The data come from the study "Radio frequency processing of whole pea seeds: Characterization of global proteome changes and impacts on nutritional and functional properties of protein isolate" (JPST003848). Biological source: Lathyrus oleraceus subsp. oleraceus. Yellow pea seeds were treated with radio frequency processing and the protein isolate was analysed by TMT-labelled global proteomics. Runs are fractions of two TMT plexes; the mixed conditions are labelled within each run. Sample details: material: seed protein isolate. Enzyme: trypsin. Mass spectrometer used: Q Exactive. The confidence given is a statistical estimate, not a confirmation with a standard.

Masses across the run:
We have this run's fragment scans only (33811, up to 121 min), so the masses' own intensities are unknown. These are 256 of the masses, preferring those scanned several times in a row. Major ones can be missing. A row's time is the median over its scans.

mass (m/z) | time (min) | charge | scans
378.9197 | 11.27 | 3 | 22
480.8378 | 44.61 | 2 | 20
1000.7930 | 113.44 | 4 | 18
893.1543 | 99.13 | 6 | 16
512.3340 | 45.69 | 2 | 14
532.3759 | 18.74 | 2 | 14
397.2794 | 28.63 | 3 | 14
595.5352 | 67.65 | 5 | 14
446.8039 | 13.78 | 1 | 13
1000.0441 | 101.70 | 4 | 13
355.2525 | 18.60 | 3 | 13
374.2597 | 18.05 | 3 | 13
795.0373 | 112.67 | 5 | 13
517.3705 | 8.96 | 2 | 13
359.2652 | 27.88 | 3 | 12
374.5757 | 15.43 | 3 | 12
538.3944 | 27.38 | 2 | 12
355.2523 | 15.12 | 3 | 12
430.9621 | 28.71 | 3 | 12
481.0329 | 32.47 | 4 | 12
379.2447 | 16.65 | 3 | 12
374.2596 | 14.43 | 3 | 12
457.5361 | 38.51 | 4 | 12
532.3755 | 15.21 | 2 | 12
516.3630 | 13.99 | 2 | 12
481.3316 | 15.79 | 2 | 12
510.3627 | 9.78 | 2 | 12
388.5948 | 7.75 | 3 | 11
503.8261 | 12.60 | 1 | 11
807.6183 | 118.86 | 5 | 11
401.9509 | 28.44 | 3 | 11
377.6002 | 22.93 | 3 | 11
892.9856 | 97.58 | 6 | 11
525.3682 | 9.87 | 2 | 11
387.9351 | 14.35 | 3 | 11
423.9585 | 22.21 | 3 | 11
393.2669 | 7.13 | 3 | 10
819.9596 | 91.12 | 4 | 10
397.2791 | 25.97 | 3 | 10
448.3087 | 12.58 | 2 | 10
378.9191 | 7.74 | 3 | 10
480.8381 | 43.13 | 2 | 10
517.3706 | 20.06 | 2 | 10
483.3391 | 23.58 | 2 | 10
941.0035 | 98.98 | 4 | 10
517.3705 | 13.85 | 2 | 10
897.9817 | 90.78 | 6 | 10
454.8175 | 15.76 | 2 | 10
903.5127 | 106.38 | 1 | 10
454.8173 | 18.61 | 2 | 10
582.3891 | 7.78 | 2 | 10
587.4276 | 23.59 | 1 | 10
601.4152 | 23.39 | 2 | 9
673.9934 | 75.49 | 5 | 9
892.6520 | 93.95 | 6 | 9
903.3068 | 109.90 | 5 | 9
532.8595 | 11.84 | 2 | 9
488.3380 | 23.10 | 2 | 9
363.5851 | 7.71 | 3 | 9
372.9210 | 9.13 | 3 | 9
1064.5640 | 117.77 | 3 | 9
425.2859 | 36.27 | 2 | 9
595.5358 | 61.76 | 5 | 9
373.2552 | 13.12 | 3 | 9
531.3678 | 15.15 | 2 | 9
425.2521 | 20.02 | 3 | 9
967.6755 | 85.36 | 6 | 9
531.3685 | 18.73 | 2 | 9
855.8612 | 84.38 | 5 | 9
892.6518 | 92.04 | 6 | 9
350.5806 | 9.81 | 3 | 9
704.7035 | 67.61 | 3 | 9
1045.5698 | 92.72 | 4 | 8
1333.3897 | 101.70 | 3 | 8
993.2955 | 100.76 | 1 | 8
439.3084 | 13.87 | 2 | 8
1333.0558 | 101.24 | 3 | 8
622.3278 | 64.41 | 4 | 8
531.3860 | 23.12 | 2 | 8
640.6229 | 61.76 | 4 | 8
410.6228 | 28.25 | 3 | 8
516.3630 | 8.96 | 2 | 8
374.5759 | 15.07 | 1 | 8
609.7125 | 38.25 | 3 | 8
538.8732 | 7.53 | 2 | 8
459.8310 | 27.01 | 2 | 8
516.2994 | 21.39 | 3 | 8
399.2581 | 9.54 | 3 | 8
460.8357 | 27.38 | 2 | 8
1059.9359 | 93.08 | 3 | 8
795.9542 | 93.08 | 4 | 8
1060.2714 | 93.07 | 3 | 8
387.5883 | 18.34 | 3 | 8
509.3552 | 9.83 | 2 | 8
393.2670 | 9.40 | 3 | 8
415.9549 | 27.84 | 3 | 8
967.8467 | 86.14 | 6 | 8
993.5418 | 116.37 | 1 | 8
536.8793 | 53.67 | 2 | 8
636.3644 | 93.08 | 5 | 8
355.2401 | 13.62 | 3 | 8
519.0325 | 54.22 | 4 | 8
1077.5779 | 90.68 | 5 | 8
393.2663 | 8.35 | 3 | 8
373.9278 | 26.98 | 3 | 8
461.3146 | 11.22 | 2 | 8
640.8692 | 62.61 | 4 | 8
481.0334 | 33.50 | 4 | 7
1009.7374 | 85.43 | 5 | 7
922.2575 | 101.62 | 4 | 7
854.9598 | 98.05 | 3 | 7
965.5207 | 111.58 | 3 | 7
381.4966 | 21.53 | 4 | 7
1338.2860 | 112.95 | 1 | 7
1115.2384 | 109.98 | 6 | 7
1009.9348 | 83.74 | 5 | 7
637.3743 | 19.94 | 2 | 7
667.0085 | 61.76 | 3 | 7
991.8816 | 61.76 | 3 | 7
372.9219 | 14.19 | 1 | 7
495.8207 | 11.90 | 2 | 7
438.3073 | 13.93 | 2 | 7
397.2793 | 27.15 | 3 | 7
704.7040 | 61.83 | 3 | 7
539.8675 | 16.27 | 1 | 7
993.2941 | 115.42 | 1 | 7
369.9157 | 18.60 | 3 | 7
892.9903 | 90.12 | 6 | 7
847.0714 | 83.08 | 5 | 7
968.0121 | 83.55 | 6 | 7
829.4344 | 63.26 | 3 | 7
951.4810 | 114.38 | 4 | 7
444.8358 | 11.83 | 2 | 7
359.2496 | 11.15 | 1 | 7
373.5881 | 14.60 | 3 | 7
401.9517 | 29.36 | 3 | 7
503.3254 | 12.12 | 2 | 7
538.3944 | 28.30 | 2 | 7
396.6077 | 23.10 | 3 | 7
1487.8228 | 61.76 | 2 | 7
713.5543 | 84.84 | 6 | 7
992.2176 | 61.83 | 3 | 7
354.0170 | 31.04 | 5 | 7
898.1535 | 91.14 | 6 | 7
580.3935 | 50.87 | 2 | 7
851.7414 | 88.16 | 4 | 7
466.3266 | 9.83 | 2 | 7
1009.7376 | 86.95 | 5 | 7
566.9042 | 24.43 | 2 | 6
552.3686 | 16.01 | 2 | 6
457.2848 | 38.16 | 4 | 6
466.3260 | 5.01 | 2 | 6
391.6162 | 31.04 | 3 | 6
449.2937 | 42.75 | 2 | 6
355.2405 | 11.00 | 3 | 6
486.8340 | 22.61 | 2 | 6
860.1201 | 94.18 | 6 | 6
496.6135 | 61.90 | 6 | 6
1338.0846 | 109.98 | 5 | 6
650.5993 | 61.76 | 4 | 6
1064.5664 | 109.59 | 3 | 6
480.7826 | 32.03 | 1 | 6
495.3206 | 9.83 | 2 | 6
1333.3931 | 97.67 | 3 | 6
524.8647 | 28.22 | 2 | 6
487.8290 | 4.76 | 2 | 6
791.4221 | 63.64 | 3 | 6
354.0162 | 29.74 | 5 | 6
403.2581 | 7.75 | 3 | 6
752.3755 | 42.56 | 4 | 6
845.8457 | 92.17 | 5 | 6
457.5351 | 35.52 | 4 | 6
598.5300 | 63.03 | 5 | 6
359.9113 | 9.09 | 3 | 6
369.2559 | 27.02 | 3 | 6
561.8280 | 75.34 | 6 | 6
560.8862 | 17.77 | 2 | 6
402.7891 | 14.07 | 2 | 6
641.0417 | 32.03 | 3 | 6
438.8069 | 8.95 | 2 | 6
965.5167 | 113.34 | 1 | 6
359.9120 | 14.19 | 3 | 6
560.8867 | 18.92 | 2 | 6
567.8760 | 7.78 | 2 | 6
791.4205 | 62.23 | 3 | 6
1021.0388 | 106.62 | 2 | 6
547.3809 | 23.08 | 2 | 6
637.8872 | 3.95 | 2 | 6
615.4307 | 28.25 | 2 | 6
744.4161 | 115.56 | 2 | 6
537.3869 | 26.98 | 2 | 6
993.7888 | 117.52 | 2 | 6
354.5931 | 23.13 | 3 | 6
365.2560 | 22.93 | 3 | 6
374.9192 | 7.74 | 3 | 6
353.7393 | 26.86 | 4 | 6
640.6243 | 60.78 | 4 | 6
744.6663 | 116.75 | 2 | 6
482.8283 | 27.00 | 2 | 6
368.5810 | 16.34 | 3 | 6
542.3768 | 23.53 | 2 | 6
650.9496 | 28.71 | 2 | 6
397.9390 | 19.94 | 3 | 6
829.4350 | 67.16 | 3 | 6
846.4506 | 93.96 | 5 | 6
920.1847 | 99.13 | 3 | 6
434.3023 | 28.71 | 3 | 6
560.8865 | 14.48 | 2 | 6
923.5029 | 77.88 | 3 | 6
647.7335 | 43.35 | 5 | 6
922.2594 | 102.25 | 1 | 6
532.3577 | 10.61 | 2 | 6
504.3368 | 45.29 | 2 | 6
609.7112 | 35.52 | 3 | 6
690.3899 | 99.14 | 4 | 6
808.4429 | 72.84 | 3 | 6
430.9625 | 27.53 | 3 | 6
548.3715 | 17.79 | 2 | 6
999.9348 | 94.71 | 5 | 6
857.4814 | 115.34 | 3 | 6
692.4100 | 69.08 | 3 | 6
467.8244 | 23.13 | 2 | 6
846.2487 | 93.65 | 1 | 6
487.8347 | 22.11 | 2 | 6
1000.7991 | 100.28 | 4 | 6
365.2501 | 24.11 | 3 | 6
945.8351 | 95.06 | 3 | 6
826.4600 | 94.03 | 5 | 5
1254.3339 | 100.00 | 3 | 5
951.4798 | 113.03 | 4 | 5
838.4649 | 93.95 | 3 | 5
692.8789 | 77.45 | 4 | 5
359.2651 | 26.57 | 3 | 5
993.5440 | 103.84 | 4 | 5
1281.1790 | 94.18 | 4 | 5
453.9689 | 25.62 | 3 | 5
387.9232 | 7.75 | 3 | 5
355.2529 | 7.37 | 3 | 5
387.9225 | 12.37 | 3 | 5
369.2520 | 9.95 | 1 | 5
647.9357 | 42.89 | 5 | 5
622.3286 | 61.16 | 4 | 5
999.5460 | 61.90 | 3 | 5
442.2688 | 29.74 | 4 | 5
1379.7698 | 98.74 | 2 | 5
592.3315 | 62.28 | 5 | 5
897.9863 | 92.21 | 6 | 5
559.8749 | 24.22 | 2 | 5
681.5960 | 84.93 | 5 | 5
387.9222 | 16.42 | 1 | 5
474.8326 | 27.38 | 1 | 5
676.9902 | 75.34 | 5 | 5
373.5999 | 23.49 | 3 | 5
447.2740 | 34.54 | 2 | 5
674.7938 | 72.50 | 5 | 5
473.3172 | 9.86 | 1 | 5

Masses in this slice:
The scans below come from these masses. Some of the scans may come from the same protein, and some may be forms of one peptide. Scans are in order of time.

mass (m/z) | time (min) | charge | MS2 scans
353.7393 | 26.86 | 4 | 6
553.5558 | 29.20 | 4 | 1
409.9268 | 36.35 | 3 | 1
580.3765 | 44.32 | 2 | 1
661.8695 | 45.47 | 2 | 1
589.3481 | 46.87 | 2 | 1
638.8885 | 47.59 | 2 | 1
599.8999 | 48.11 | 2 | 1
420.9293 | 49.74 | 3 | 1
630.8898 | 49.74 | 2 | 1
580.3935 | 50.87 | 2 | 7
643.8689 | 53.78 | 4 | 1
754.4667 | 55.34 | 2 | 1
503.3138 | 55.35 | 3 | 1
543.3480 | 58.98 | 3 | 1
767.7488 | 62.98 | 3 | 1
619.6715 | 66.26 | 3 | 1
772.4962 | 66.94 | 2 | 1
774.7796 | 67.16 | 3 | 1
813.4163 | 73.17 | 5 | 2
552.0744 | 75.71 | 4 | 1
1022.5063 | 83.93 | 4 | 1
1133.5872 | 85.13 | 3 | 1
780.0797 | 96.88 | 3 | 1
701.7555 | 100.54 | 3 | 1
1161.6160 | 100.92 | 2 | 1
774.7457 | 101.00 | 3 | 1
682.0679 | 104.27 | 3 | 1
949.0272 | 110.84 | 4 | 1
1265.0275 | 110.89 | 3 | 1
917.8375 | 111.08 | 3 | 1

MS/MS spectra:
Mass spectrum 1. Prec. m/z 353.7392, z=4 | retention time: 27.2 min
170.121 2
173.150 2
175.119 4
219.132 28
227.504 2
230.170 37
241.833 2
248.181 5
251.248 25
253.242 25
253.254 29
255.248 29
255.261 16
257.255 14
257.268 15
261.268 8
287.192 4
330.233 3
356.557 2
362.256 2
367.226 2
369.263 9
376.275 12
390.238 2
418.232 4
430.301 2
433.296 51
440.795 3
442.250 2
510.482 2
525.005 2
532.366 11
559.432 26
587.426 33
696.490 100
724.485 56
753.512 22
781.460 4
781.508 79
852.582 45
Proposed sequence: (tmt)-K(tmt)HGVVGK(tmt) [very high, 99%]
Peaks accounted for: 376.275 y1, 433.296 y2, 532.366 y3, 587.426 b1, 724.485 b2, 781.508 b3, 440.795 b4^2+, 559.432 a1, 696.490 a2, 753.512 a3, 230.170 cleaved tag

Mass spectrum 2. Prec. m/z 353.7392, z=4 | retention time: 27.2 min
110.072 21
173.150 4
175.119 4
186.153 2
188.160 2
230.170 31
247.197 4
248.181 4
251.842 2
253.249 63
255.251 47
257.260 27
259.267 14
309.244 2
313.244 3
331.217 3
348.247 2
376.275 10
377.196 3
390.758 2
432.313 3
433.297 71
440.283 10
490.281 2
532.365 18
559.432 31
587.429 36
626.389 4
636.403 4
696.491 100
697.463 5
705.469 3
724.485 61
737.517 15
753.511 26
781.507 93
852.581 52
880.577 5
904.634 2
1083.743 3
The same precursor as scan 1 and at about the same time. The peaks in common include that scan's b1, b2, b3, y1, y2 and y3.
Proposed sequence: (tmt)-K(tmt)HGVVGK(tmt) [very high, 99%]
Peaks accounted for: 376.275 y1, 433.297 y2, 532.365 y3, 587.429 b1, 724.485 b2, 781.507 b3, 880.577 b4, 559.432 a1, 696.491 a2, 753.511 a3, 852.581 a4, 110.072 H immonium, 230.170 cleaved tag

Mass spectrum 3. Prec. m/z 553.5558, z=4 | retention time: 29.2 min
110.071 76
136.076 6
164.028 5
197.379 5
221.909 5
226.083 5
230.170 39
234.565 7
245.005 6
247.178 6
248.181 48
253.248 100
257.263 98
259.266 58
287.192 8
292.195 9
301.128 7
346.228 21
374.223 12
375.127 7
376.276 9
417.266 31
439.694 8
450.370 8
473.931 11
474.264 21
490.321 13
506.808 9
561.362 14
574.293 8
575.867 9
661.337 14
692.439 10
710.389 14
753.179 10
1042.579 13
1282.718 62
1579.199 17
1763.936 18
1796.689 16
Proposed sequence: no confident match

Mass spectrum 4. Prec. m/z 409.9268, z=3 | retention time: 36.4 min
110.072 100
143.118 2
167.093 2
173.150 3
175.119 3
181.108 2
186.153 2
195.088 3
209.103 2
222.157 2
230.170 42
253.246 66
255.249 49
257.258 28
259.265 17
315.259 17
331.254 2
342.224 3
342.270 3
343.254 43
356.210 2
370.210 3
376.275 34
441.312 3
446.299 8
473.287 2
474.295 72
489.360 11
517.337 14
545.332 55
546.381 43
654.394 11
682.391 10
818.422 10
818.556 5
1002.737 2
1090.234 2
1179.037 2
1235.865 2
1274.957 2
Proposed sequence: (tmt)-IMAHGIK(tmt) [very high, 99%]
Peaks accounted for: 376.275 y1, 489.360 y2, 546.381 y3, 342.224 y4^2+, 343.254 b1, 474.295 b2, 545.332 b3, 682.391 b4, 370.210 b5^2+, 315.259 a1, 446.299 a2, 517.337 a3, 654.394 a4, 167.093 int(HG-CO), 181.108 int(AH-CO), 195.088 int(HG), 209.103 int(AH), 110.072 H immonium, 230.170 cleaved tag

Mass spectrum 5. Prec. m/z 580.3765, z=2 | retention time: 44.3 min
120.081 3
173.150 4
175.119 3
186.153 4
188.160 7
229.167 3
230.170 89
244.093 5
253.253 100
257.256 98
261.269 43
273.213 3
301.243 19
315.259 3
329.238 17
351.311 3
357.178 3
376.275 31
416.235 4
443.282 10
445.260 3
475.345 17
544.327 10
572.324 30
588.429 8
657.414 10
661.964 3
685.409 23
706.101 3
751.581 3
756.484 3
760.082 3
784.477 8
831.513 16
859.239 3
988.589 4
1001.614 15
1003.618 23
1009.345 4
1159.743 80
Proposed sequence: (tmt)-VGADIVK(tmt) [very low, 35%] or (tmt)-VGGEIVK(tmt) [very low, 25%]
Different peptides fit this precursor.
Peaks accounted for (best match): 376.275 y1, 475.345 y2, 588.429 y3, 831.513 y6, 329.238 b1, 572.324 b4, 685.409 b5, 784.477 b6, 756.484 y5-H2O, 301.243 a1, 544.327 a4, 657.414 a5, 1159.743 precursor, 244.093 int(GAD), 357.178 int(GADI), 230.170 cleaved tag

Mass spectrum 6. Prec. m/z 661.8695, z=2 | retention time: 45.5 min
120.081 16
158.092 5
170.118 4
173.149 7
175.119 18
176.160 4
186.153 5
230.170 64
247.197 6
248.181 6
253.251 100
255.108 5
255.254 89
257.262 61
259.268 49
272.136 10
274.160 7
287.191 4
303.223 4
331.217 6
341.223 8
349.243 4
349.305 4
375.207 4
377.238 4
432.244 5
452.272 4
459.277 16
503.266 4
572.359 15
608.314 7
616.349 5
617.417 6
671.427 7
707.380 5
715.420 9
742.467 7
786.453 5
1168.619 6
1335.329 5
Proposed sequence: no reliable match

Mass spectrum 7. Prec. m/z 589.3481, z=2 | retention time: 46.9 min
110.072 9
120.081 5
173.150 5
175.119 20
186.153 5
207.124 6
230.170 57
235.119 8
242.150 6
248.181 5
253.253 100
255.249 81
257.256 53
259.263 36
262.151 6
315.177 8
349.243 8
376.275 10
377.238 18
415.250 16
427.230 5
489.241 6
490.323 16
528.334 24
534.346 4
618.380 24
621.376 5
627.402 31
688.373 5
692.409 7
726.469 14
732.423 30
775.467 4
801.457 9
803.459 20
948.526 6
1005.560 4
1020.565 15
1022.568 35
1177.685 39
Proposed sequence: (tmt)-FLQNAISR [very high, 99%]
Peaks accounted for: 175.119 y1, 262.151 y2, 688.373 y6, 801.457 y7, 377.238 b1, 490.323 b2, 618.380 b3, 732.423 b4, 803.459 b5, 349.243 a1, 775.467 a5, 1177.685 precursor, 427.230 int(LQNA), 120.081 F immonium, 230.170 cleaved tag

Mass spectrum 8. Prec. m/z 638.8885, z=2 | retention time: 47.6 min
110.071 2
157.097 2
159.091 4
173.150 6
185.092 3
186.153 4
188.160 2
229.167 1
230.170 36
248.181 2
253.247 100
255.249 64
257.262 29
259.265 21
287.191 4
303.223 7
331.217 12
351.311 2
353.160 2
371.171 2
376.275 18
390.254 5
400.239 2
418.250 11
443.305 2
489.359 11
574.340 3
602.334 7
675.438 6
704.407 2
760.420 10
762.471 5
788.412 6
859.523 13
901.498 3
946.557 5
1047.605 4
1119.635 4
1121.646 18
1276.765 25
Proposed sequence: (tmt)-TSPSWLK(tmt) [very high, 99%]
Peaks accounted for: 376.275 y1, 489.359 y2, 675.438 y3, 762.471 y4, 859.523 y5, 946.557 y6, 331.217 b1, 418.250 b2, 602.334 b4, 788.412 b5, 901.498 b6, 400.239 b2-H2O, 303.223 a1, 390.254 a2, 574.340 a4, 760.420 a5, 1276.765 precursor, 353.160 int(PSW-H2O), 371.171 int(PSW), 159.091 W immonium, 230.170 cleaved tag

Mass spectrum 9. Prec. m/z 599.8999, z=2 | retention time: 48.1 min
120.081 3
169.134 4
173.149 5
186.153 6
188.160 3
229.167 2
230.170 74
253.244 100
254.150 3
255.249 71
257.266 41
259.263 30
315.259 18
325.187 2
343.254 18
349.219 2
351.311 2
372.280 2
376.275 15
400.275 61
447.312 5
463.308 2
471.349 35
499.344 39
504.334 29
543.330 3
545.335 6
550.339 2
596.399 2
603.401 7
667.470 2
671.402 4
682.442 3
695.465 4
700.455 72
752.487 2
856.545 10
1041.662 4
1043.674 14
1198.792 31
Proposed sequence: (tmt)-IGVPVGAK(tmt) [very high, 99%]
Peaks accounted for: 376.275 y1, 447.312 y2, 504.334 y3, 603.401 y4, 700.455 y5, 856.545 y7, 343.254 b1, 400.275 b2, 499.344 b3, 596.399 b4, 695.465 b5, 752.487 b6, 315.259 a1, 372.280 a2, 471.349 a3, 667.470 a5, 1198.792 precursor, 254.150 int(GVP), 325.187 int(PVGA), 230.170 cleaved tag

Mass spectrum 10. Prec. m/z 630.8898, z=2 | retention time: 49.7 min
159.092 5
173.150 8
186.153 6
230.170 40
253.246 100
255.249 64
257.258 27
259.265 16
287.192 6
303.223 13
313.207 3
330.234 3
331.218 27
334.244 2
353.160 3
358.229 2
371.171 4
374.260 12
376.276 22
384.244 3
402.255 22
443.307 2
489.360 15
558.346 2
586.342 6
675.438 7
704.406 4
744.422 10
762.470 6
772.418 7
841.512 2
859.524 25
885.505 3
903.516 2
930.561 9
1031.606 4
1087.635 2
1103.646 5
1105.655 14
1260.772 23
Proposed sequence: (tmt)-TAPSWLK(tmt) [very high, 99%]
Peaks accounted for: 376.276 y1, 489.360 y2, 675.438 y3, 762.470 y4, 859.524 y5, 930.561 y6, 331.218 b1, 402.255 b2, 586.342 b4, 772.418 b5, 885.505 b6, 841.512 y5-H2O, 384.244 b2-H2O, 303.223 a1, 374.260 a2, 558.346 a4, 744.422 a5, 1260.772 precursor, 353.160 int(PSW-H2O), 371.171 int(PSW), 159.092 W immonium, 230.170 cleaved tag

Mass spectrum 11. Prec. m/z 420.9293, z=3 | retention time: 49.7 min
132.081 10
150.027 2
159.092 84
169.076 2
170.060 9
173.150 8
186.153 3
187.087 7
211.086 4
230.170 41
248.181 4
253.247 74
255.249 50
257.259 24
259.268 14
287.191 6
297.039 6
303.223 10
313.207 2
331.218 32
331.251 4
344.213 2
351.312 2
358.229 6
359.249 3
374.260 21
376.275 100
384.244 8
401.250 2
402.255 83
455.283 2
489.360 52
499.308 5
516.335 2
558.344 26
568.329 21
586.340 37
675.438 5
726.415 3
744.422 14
Same neutral mass as scan 10, at another charge and at about the same time. Recurring here: that scan's b1, b2, b4, y1, y2 and y3.
Proposed sequence: (tmt)-TAPSWLK(tmt) [very high, 99%]
Peaks accounted for: 376.275 y1, 489.360 y2, 675.438 y3, 331.218 b1, 402.255 b2, 499.308 b3, 586.340 b4, 359.249 y1-NH3, 384.244 b2-H2O, 568.329 b4-H2O, 303.223 a1, 374.260 a2, 558.344 a4, 159.092 W immonium, 230.170 cleaved tag

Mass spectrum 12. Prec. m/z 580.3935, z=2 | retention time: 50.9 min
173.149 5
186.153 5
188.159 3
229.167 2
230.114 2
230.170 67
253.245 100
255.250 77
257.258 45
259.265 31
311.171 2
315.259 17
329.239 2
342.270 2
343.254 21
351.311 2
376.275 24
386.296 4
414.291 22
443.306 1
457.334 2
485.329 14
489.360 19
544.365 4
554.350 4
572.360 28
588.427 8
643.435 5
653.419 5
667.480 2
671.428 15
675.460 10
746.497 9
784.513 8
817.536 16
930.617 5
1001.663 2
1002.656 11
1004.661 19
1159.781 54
Proposed sequence: (tmt)-LAASVLK(tmt) [very high, 99%]
Peaks accounted for: 376.275 y1, 489.360 y2, 588.427 y3, 675.460 y4, 746.497 y5, 817.536 y6, 343.254 b1, 414.291 b2, 485.329 b3, 572.360 b4, 671.428 b5, 784.513 b6, 554.350 b4-H2O, 653.419 b5-H2O, 315.259 a1, 386.296 a2, 457.334 a3, 544.365 a4, 643.435 a5, 1159.781 precursor, 230.114 int(AAS), 230.170 cleaved tag

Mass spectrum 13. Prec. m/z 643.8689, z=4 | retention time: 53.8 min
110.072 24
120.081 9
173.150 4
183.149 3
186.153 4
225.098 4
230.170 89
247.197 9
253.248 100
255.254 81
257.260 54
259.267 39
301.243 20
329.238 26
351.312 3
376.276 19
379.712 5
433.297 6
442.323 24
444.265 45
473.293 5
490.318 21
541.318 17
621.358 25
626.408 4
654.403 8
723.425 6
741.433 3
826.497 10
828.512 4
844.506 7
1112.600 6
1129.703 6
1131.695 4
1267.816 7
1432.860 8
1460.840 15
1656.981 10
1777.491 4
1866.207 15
Proposed sequence: (tmt)-VDPISQFSK(tmt)PVASHMNK(tmt) [very high, 99%]
Peaks accounted for: 376.276 y1, 490.318 y2, 621.358 y3, 379.712 y4^2+, 1112.600 y8, 329.238 b1, 444.265 b2, 541.318 b3, 654.403 b4, 741.433 b5, 1460.840 b9, 1656.981 b11, 473.293 y2-NH3, 723.425 b5-H2O, 301.243 a1, 626.408 a4, 1432.860 a9, 110.072 H immonium, 120.081 F immonium, 230.170 cleaved tag

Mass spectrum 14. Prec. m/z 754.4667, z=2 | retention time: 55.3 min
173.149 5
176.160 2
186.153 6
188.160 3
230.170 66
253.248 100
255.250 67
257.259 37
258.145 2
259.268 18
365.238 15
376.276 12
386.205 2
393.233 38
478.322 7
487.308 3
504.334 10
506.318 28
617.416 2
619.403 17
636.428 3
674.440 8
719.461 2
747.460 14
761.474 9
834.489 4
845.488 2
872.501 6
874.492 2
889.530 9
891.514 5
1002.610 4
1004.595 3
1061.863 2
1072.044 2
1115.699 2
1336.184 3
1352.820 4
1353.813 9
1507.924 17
Proposed sequence: (tmt)-YLLQSGLQK(tmt) [very high, 99%]
Peaks accounted for: 376.276 y1, 504.334 y2, 617.416 y3, 674.440 y4, 761.474 y5, 889.530 y6, 1002.610 y7, 1115.699 y8, 393.233 b1, 506.318 b2, 619.403 b3, 747.460 b4, 834.489 b5, 891.514 b6, 1004.595 b7, 487.308 y2-NH3, 872.501 y6-NH3, 874.492 b6-NH3, 365.238 a1, 478.322 a2, 719.461 a4, 1507.924 precursor, 258.145 int(SGL), 386.205 int(LQSG), 230.170 cleaved tag

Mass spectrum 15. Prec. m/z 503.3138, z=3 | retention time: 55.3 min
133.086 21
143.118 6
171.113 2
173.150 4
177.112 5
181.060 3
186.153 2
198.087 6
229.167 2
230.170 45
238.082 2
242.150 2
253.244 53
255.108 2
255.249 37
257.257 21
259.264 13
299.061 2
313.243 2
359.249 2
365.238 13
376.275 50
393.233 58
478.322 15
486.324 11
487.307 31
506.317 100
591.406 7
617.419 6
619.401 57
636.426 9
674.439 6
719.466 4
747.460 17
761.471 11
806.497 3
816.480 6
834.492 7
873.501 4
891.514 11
The same neutral mass as scan 14, in a different charge state and at about the same time. Shared peaks include scan 14's b3, b4, b5, b6, y1, y3, y4 and y5.
Proposed sequence: (tmt)-YLLQSGLQK(tmt) [very high, 99%]
Peaks accounted for: 376.275 y1, 617.419 y3, 674.439 y4, 761.471 y5, 393.233 b1, 506.317 b2, 619.401 b3, 747.460 b4, 834.492 b5, 891.514 b6, 359.249 y1-NH3, 486.324 y2-H2O, 487.307 y2-NH3, 816.480 b5-H2O, 873.501 b6-H2O, 365.238 a1, 478.322 a2, 591.406 a3, 719.466 a4, 806.497 a5, 143.118 int(GL-CO), 171.113 int(GL), 242.150 int(LQ), 230.170 cleaved tag

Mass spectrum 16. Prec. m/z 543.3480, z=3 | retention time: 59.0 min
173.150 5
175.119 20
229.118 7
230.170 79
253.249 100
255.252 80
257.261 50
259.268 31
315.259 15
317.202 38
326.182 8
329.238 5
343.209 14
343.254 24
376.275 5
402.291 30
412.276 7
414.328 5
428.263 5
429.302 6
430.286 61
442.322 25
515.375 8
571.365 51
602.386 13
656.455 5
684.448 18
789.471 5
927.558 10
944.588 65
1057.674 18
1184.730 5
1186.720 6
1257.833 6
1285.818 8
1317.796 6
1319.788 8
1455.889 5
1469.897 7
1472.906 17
Proposed sequence: (tmt)-LVEIPFK(tmt)PAR [very high, 99%]
Peaks accounted for: 175.119 y1, 343.209 y3, 944.588 y6, 1057.674 y7, 1186.720 y8, 343.254 b1, 442.322 b2, 571.365 b3, 684.448 b4, 1285.818 b7, 326.182 y3-NH3, 927.558 y6-NH3, 315.259 a1, 414.328 a2, 656.455 a4, 1257.833 a7, 602.386 int(PFK(tmt)), 230.170 cleaved tag

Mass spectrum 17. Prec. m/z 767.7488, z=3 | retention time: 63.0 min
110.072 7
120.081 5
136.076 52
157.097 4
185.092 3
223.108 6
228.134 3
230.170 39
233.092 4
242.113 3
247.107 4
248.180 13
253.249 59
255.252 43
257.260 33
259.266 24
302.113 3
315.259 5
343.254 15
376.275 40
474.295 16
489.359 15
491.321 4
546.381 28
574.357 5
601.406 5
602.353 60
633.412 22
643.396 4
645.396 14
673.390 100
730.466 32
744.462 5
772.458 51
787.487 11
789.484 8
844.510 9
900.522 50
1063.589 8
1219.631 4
Proposed sequence: (tmt)-LMQAVQYSSYGGGPSGLK(tmt) [very high, 99%]
Peaks accounted for: 376.275 y1, 489.359 y2, 546.381 y3, 633.412 y4, 730.466 y5, 787.487 y6, 844.510 y7, 343.254 b1, 474.295 b2, 602.353 b3, 673.390 b4, 772.458 b5, 900.522 b6, 1063.589 b7, 1219.631 b9-H2O, 315.259 a1, 574.357 a3, 645.396 a4, 744.462 a5, 157.097 int(PS-CO), 185.092 int(PS), 228.134 int(VQ), 242.113 int(GPS), 136.076 Y immonium, 230.170 cleaved tag

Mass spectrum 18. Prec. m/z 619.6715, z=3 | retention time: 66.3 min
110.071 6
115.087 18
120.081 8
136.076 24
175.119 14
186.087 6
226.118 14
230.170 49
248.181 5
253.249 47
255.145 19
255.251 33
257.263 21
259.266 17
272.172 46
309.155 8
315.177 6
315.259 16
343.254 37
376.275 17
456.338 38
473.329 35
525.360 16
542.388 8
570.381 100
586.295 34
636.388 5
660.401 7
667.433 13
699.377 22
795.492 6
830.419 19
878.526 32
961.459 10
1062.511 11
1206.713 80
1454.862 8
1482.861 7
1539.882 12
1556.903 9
Proposed sequence: (tmt)-LINPQTMMLGQEPR [very high, 99%]
Peaks accounted for: 175.119 y1, 272.172 y2, 586.295 y5, 699.377 y6, 830.419 y7, 961.459 y8, 1062.511 y9, 343.254 b1, 456.338 b2, 570.381 b3, 667.433 b4, 795.492 b5, 255.145 y2-NH3, 878.526 b6-H2O, 315.259 a1, 542.388 a3, 186.087 int(GQ), 226.118 int(PQ), 230.170 cleaved tag

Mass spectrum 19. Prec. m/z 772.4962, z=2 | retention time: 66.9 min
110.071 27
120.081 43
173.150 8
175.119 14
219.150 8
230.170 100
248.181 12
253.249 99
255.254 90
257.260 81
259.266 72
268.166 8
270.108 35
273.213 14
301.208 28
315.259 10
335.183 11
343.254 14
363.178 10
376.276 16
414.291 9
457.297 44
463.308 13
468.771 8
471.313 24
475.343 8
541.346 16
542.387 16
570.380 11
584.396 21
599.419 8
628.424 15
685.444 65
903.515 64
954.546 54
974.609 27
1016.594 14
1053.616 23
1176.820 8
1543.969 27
Proposed sequence: (tmt)-INIPSTLISK(tmt) [moderate, 80%]
Peaks accounted for: 376.276 y1, 463.308 y2, 974.609 y7, 343.254 b1, 457.297 b2, 570.380 b3, 315.259 a1, 542.387 a3, 230.170 cleaved tag

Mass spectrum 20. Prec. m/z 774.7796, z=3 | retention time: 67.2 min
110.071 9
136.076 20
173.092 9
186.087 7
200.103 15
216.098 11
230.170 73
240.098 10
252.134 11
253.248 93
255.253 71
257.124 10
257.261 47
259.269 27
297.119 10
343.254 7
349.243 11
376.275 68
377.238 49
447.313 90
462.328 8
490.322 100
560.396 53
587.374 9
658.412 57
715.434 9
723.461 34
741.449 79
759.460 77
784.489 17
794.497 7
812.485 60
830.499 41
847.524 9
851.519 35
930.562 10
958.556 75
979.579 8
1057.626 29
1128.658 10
Proposed sequence: (tmt)-FLPATAQVASQQGAYLAK(tmt) [very high, 99%]
Peaks accounted for: 376.275 y1, 447.313 y2, 560.396 y3, 723.461 y4, 794.497 y5, 851.519 y6, 979.579 y7, 377.238 b1, 490.322 b2, 587.374 b3, 658.412 b4, 759.460 b5, 830.499 b6, 958.556 b7, 1057.626 b8, 1128.658 b9, 741.449 b5-H2O, 812.485 b6-H2O, 349.243 a1, 462.328 a2, 930.562 a7, 173.092 int(AT), 186.087 int(QG), 200.103 int(AQ), 216.098 int(SQ), 257.124 int(QQ), 136.076 Y immonium, 230.170 cleaved tag

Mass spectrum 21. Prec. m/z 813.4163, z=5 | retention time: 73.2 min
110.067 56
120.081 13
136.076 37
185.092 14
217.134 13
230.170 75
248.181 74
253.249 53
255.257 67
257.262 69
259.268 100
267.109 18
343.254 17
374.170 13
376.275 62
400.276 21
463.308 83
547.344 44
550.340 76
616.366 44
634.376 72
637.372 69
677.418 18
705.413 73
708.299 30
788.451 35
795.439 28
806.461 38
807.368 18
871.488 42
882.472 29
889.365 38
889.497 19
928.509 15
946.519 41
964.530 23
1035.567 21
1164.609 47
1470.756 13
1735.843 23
Proposed sequence: [+229.1629]-VANESGK[+229.1629]PWQWWDYVTDFSIRC[+45.9877]PMREK[+229.1629] as its M+1 isotope [low, 55%]
Peaks accounted for: 376.275 y1, 889.497 y5, 400.276 b2, 871.488 b11^2+, 964.530 b12^2+, 705.413 b9-H2O^2+, 120.081 F immonium, 136.076 Y immonium, 230.170 cleaved tag

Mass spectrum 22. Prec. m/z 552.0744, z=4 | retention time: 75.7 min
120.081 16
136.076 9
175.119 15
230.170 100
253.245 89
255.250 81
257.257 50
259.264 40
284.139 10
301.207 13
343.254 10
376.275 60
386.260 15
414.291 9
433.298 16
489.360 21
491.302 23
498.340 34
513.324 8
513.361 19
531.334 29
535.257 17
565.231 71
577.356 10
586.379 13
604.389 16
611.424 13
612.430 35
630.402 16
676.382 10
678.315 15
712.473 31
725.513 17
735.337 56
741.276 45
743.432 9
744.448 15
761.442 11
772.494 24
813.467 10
Proposed sequence: [+229.1629]-AC[+45.9877]DLGLEVK[+229.1629]PWIK[+229.1629] [high, 90%]
Peaks accounted for: 376.275 y1, 489.360 y2, 772.494 y4, 301.207 b1, 565.231 b3, 678.315 b4, 735.337 b5, 586.379 int(EVK[+229.1629]), 230.170 cleaved tag

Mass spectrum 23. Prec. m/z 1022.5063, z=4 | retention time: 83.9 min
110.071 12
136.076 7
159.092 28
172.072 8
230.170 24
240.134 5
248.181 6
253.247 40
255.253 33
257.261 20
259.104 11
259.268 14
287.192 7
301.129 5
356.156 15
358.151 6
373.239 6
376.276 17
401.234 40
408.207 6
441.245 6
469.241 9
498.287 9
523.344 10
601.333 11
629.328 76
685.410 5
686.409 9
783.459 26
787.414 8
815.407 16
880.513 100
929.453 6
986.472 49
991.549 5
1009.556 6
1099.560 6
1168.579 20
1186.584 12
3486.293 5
Proposed sequence: (tmt)-GNPMWNGLSVPSGNLYAWDSTSTYIHEPPYFK(tmt) [high, 90%]
Peaks accounted for: 376.276 y1, 523.344 y2, 686.409 y3, 783.459 y4, 880.513 y5, 1009.556 y6, 287.192 b1, 401.234 b2, 498.287 b3, 629.328 b4, 815.407 b5, 929.453 b6, 986.472 b7, 1099.560 b8, 1186.584 b9, 991.549 y6-H2O, 1168.579 b9-H2O, 373.239 a2, 601.333 a4, 787.414 a5, 172.072 int(NG), 259.104 int(SGN), 301.129 int(WN), 356.156 int(PSGN), 358.151 int(WNG), 469.241 int(PSGNL), 110.071 H immonium, 136.076 Y immonium, 159.092 W immonium, 230.170 cleaved tag

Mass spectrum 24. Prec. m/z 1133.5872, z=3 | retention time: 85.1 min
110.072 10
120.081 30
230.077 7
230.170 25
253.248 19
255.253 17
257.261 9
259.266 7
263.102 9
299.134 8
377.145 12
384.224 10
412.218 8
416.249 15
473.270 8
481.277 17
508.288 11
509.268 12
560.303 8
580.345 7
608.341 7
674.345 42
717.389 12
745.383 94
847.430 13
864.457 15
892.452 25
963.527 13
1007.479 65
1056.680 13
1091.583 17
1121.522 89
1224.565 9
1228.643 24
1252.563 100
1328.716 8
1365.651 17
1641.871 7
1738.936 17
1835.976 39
Proposed sequence: (tmt)-WGSNAFDNMLVVPPGSGIVHQVNLEYLGR [very high, 99%]
Peaks accounted for: 508.288 y4, 864.457 y7, 963.527 y8, 1091.583 y9, 1228.643 y10, 1641.871 y15, 1738.936 y16, 1835.976 y17, 416.249 b1, 473.270 b2, 560.303 b3, 674.345 b4, 745.383 b5, 892.452 b6, 1007.479 b7, 1121.522 b8, 1252.563 b9, 1365.651 b10, 847.430 y7-NH3, 717.389 a5, 1224.565 a9, 230.077 int(DN), 263.102 int(FD), 299.134 int(PGSG), 377.145 int(FDN), 412.218 int(PGSGI), 110.072 H immonium, 120.081 F immonium, 230.170 cleaved tag

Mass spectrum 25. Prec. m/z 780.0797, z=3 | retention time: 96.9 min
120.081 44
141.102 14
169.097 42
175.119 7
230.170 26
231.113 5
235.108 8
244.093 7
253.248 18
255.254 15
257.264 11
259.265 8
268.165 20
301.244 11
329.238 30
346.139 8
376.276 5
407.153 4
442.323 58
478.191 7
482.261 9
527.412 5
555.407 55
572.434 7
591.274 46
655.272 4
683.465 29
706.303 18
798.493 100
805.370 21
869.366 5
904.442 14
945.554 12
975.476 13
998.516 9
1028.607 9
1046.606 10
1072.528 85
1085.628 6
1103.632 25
Proposed sequence: [+229.1629]-VLLQDFTGVPAVVDLAC[+45.9877]M[+15.9949]R [high, 90%]
Peaks accounted for: 175.119 y1, 655.272 y5, 869.366 y7, 329.238 b1, 442.323 b2, 555.407 b3, 683.465 b4, 798.493 b5, 945.554 b6, 1046.606 b7, 1103.632 b8, 407.153 y3-CH4SO, 478.191 y4-CH4SO, 591.274 y5-CH4SO, 706.303 y6-CH4SO, 805.370 y7-CH4SO, 904.442 y8-CH4SO, 975.476 y9-CH4SO, 1072.528 y10-CH4SO, 1028.607 b7-H2O, 1085.628 b8-H2O, 301.244 a1, 527.412 a3, 141.102 int(PA-CO), 169.097 int(PA), 244.093 int(QD), 268.165 int(VPA), 482.261 int(PAVVD), 120.081 F immonium, 230.170 cleaved tag

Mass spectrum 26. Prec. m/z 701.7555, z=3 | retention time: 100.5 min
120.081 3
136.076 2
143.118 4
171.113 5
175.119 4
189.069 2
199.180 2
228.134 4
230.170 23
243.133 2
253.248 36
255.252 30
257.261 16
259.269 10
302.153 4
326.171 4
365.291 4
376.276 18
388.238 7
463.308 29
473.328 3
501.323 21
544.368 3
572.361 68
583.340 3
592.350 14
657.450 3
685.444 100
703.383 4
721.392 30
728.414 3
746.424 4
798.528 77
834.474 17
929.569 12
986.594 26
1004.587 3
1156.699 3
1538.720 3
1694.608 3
Proposed sequence: (tmt)-SALAILMGLGLIEESK(tmt) [very high, 99%]
Peaks accounted for: 376.276 y1, 463.308 y2, 592.350 y3, 721.392 y4, 834.474 y5, 1004.587 y7, 388.238 b2, 501.323 b3, 572.361 b4, 685.444 b5, 798.528 b6, 929.569 b7, 986.594 b8, 1156.699 b10, 703.383 y4-H2O, 473.328 a3, 544.368 a4, 657.450 a5, 143.118 int(GL-CO), 171.113 int(GL), 189.069 int(MG), 228.134 int(GLG), 243.133 int(IE), 302.153 int(LMG), 230.170 cleaved tag

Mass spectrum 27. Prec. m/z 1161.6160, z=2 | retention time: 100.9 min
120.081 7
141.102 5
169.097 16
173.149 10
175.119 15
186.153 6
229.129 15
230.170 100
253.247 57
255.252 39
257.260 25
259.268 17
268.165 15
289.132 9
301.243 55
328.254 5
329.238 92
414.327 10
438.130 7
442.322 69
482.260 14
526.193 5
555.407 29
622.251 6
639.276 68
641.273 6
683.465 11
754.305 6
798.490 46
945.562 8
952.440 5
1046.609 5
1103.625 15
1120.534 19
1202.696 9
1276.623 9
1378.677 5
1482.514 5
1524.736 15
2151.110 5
Against scan 25, the neutral mass is about 16.00 Da lighter. Recurring here: that scan's b2, b3, b4, b5, b6, b7, b8 and y1. Shifted by that mass: scan 25's y5 to 639.276.
Proposed sequence: [+229.1629]-VLLQDFTGVPAVVDLAC[+45.9877]MR [high, 90%]
Peaks accounted for: 175.119 y1, 526.193 y4, 639.276 y5, 754.305 y6, 952.440 y8, 1120.534 y10, 1276.623 y12, 1524.736 y14, 329.238 b1, 442.322 b2, 555.407 b3, 683.465 b4, 798.490 b5, 945.562 b6, 1046.609 b7, 1103.625 b8, 1202.696 b9, 289.132 y2-NH3, 438.130 y3-NH3, 622.251 y5-NH3, 301.243 a1, 414.327 a2, 141.102 int(PA-CO), 169.097 int(PA), 268.165 int(VPA), 482.260 int(PAVVD), 120.081 F immonium, 230.170 cleaved tag

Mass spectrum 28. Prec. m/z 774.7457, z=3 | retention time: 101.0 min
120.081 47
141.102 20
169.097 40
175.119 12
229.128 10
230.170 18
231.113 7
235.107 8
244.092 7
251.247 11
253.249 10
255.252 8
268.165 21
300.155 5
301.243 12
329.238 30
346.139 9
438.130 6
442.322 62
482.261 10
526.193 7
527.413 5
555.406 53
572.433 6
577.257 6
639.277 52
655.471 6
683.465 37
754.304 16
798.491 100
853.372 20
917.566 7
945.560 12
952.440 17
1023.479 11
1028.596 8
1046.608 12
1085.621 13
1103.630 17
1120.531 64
The same neutral mass as scan 27, in a different charge state and at about the same time. Recurring here: that scan's b7, b8, y1, y4, y5, y6, y8 and y10.
Proposed sequence: [+229.1629]-VLLQDFTGVPAVVDLAC[+45.9877]MR [high, 90%]
Peaks accounted for: 175.119 y1, 526.193 y4, 639.277 y5, 754.304 y6, 853.372 y7, 952.440 y8, 1023.479 y9, 1120.531 y10, 329.238 b1, 442.322 b2, 555.406 b3, 683.465 b4, 798.491 b5, 945.560 b6, 1046.608 b7, 1103.630 b8, 438.130 y3-NH3, 1028.596 b7-H2O, 1085.621 b8-H2O, 301.243 a1, 527.413 a3, 655.471 a4, 917.566 a6, 141.102 int(PA-CO), 169.097 int(PA), 244.092 int(QD), 268.165 int(VPA), 300.155 int(DLA), 482.261 int(PAVVD), 120.081 F immonium, 230.170 cleaved tag

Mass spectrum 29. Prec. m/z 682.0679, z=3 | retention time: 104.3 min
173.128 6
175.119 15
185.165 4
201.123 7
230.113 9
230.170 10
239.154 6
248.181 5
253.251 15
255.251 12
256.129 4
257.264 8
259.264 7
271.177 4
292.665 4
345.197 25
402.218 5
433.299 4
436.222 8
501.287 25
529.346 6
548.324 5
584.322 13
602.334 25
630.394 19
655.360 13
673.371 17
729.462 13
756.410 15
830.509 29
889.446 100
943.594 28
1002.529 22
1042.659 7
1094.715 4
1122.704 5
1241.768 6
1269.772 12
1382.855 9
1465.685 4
Proposed sequence: (tmt)-S(fo)GVTATDLVLTVTQILR [high, 90%]
Peaks accounted for: 175.119 y1, 529.346 y4, 630.394 y5, 729.462 y6, 830.509 y7, 943.594 y8, 1042.659 y9, 345.197 b1, 402.218 b2, 501.287 b3, 602.334 b4, 673.371 b5, 889.446 b7, 1002.529 b8, 271.177 y2-NH3, 584.322 b4-H2O, 655.360 b5-H2O, 756.410 b6-H2O, 173.128 int(VT-CO), 201.123 int(VT), 230.113 int(TQ), 230.170 cleaved tag

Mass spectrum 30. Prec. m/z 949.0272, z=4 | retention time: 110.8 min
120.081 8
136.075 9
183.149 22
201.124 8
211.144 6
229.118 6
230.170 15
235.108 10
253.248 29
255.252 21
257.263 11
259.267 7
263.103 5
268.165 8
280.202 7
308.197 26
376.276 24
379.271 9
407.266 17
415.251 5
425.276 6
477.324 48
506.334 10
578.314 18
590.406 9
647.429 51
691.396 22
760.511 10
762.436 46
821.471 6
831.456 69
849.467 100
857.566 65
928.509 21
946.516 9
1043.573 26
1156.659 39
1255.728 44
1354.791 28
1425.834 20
Proposed sequence: (tmt)-ANYLASPPLVVAYALAGTVDIDFDTEPIGITK(tmt) [very high, 99%]
Peaks accounted for: 376.276 y1, 477.324 y2, 590.406 y3, 647.429 y4, 760.511 y5, 857.566 y6, 415.251 b2, 578.314 b3, 691.396 b4, 762.436 b5, 849.467 b6, 946.516 b7, 1043.573 b8, 1156.659 b9, 1255.728 b10, 1354.791 b11, 1425.834 b12, 831.456 b6-H2O, 928.509 b7-H2O, 821.471 a6, 183.149 int(PL-CO), 201.124 int(TV), 211.144 int(PL), 229.118 int(DI), 235.108 int(AY), 263.103 int(DF), 268.165 int(PIG), 308.197 int(PPL), 407.266 int(PPLV), 506.334 int(PPLVV), 120.081 F immonium, 136.075 Y immonium, 230.170 cleaved tag

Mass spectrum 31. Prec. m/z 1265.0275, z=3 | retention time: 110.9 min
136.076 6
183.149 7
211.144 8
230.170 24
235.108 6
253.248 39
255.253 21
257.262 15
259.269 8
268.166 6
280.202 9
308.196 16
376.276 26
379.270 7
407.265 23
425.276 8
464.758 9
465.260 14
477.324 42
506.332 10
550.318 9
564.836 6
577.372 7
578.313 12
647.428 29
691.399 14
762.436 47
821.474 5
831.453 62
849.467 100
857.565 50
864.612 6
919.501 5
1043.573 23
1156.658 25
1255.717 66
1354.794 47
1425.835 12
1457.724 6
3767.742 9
The same neutral mass as scan 30, in a different charge state and at about the same time. The peaks in common include scan 30's b9, b10, b11, b12, y1, y2, y4 and y6.
Proposed sequence: (tmt)-ANYLASPPLVVAYALAGTVDIDFDTEPIGITK(tmt) [high, 90%]
Peaks accounted for: 376.276 y1, 477.324 y2, 647.428 y4, 857.565 y6, 578.313 b3, 691.399 b4, 762.436 b5, 849.467 b6, 1043.573 b8, 1156.658 b9, 1255.717 b10, 1354.794 b11, 1425.835 b12, 831.453 b6-H2O, 550.318 a3, 821.474 a6, 183.149 int(PL-CO), 211.144 int(PL), 235.108 int(AY), 268.166 int(PIG), 308.196 int(PPL), 407.265 int(PPLV), 506.332 int(PPLVV), 577.372 int(PPLVVA), 136.076 Y immonium, 230.170 cleaved tag

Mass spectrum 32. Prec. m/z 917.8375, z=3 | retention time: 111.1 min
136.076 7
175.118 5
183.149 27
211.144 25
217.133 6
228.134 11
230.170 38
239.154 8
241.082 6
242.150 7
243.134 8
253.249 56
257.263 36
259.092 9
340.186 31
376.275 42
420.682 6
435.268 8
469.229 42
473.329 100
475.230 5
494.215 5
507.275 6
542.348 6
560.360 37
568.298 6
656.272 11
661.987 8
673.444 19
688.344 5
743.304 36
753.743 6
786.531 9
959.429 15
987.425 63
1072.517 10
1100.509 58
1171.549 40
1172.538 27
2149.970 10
Proposed sequence: [+229.1629]-YNC[+45.9877]SPFIAPLEEVVQILSPK[+229.1629] [high, 90%]
Peaks accounted for: 376.275 y1, 473.329 y2, 560.360 y3, 673.444 y4, 786.531 y5, 507.275 b2, 656.272 b3, 743.304 b4, 987.425 b6, 1100.509 b7, 1171.549 b8, 542.348 y3-H2O, 959.429 a6, 1072.517 a7, 183.149 int(PL-CO), 211.144 int(PL), 228.134 int(VQ), 241.082 int(EE-H2O), 242.150 int(QI), 243.134 int(LE), 259.092 int(EE), 340.186 int(PLE), 469.229 int(PLEE), 568.298 int(PLEEV), 136.076 Y immonium, 230.170 cleaved tag

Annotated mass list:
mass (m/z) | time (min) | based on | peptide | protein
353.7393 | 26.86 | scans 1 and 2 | (tmt)-K(tmt)HGVVGK(tmt) | Aconitate hydratase (A0A9D4YK54)
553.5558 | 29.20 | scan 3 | not assigned | -
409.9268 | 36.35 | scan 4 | (tmt)-IMAHGIK(tmt) | Methylenetetrahydrofolate reductase (A0A9D5A4J3)
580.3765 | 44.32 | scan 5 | (tmt)-VGADIVK(tmt) (only a guess) | -
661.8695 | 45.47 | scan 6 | not assigned | -
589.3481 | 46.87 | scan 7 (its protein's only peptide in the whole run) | (tmt)-FLQNAISR | phosphoglucomutase (alpha-D-glucose-1,6-bisphosphate-dependent) (A0A9D5A9R0) (rests on one peptide)
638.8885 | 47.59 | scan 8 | (tmt)-TSPSWLK(tmt) | a variant or close relative of RPS13
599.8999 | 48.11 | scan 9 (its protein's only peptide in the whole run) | (tmt)-IGVPVGAK(tmt) | Soyasapogenol B glucuronide galactosyltransferase (A0A9D4Y1Q5) (rests on one peptide)
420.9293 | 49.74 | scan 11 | (tmt)-TAPSWLK(tmt) | RPS13
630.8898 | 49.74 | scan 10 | (tmt)-TAPSWLK(tmt) | RPS13
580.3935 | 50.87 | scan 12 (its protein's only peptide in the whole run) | (tmt)-LAASVLK(tmt) | Ribosomal protein L19 (A0A9D4XQP2) (rests on one peptide)
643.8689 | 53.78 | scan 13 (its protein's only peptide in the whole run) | (tmt)-VDPISQFSK(tmt)PVASHMNK(tmt) | DUF2470 domain-containing protein (A0A9D5AXE0) (rests on one peptide)
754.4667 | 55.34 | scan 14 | (tmt)-YLLQSGLQK(tmt) | a variant or close relative of Aconitate hydratase (A0A9D4YK54)
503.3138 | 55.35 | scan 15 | (tmt)-YLLQSGLQK(tmt) | a variant or close relative of Aconitate hydratase (A0A9D4YK54)
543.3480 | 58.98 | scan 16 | (tmt)-LVEIPFK(tmt)PAR | Aconitate hydratase (A0A9D4YK54)
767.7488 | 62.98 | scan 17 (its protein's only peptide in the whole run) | (tmt)-LMQAVQYSSYGGGPSGLK(tmt) | Enoyl reductase (ER) domain-containing protein (A0A9D5A093) (rests on one peptide)
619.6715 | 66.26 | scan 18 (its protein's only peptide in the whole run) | (tmt)-LINPQTMMLGQEPR | Multicatalytic endopeptidase (A0A9D4W1Z6) (rests on one peptide)
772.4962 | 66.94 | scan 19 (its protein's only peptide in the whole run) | (tmt)-INIPSTLISK(tmt) (uncertain) | Vacuolar-sorting receptor 1 (A0A9D4Y2M1), if the peptide is right (rests on one peptide)
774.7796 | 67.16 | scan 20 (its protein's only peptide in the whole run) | (tmt)-FLPATAQVASQQGAYLAK(tmt) | NADH:ubiquinone reductase (non-electrogenic) (A0A9D4ZVP5) (rests on one peptide)
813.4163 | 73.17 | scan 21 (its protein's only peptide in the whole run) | [+229.1629]-VANESGK[+229.1629]PWQWWDYVTDFSIRC[+45.9877]PMREK[+229.1629] as its M+1 isotope (uncertain) | Vacuolar-sorting receptor 1 (A0A9D4Y2M1), if the peptide is right (rests on one peptide)
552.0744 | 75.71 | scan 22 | [+229.1629]-AC[+45.9877]DLGLEVK[+229.1629]PWIK[+229.1629] | Aconitate hydratase (A0A9D4YK54)
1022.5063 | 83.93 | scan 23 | (tmt)-GNPMWNGLSVPSGNLYAWDSTSTYIHEPPYFK(tmt) | Aconitate hydratase (A0A9D4YK54)
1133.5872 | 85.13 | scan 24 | (tmt)-WGSNAFDNMLVVPPGSGIVHQVNLEYLGR | Aconitate hydratase (A0A9D4YK54)
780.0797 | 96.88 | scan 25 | [+229.1629]-VLLQDFTGVPAVVDLAC[+45.9877]M[+15.9949]R | Aconitate hydratase (A0A9D4YK54)
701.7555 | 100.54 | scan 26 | (tmt)-SALAILMGLGLIEESK(tmt) | Methylenetetrahydrofolate reductase (A0A9D5A4J3)
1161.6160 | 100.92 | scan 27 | [+229.1629]-VLLQDFTGVPAVVDLAC[+45.9877]MR | Aconitate hydratase (A0A9D4YK54)
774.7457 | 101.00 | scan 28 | [+229.1629]-VLLQDFTGVPAVVDLAC[+45.9877]MR | Aconitate hydratase (A0A9D4YK54)
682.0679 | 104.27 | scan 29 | (tmt)-S(fo)GVTATDLVLTVTQILR | Aconitate hydratase (A0A9D4YK54)
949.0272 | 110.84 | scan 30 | (tmt)-ANYLASPPLVVAYALAGTVDIDFDTEPIGITK(tmt) | Aconitate hydratase (A0A9D4YK54)
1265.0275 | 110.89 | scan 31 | (tmt)-ANYLASPPLVVAYALAGTVDIDFDTEPIGITK(tmt) | Aconitate hydratase (A0A9D4YK54)
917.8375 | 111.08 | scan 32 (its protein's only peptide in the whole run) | [+229.1629]-YNC[+45.9877]SPFIAPLEEVVQILSPK[+229.1629] | NAD-dependent epimerase/dehydratase domain-containing protein (A0A9D4Y2E9) (rests on one peptide)

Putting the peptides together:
- Scans 1, 2, 14, 15, 16, 22, 23, 24, 25, 27, 28, 29, 30 and 31: 9 peptides of Aconitate hydratase (KIW84_024425, A0A9D4YK54) or of its close relatives.
- Scans 4 and 26: 2 peptides of Methylenetetrahydrofolate reductase (KIW84_063214, A0A9D5A4J3). These scans cover residues 275-281 and 293-308 of its 595 residues.
- Scans 8, 10 and 11: 2 peptides of Small ribosomal subunit protein uS15 (RPS13, P46298) or of its close relatives.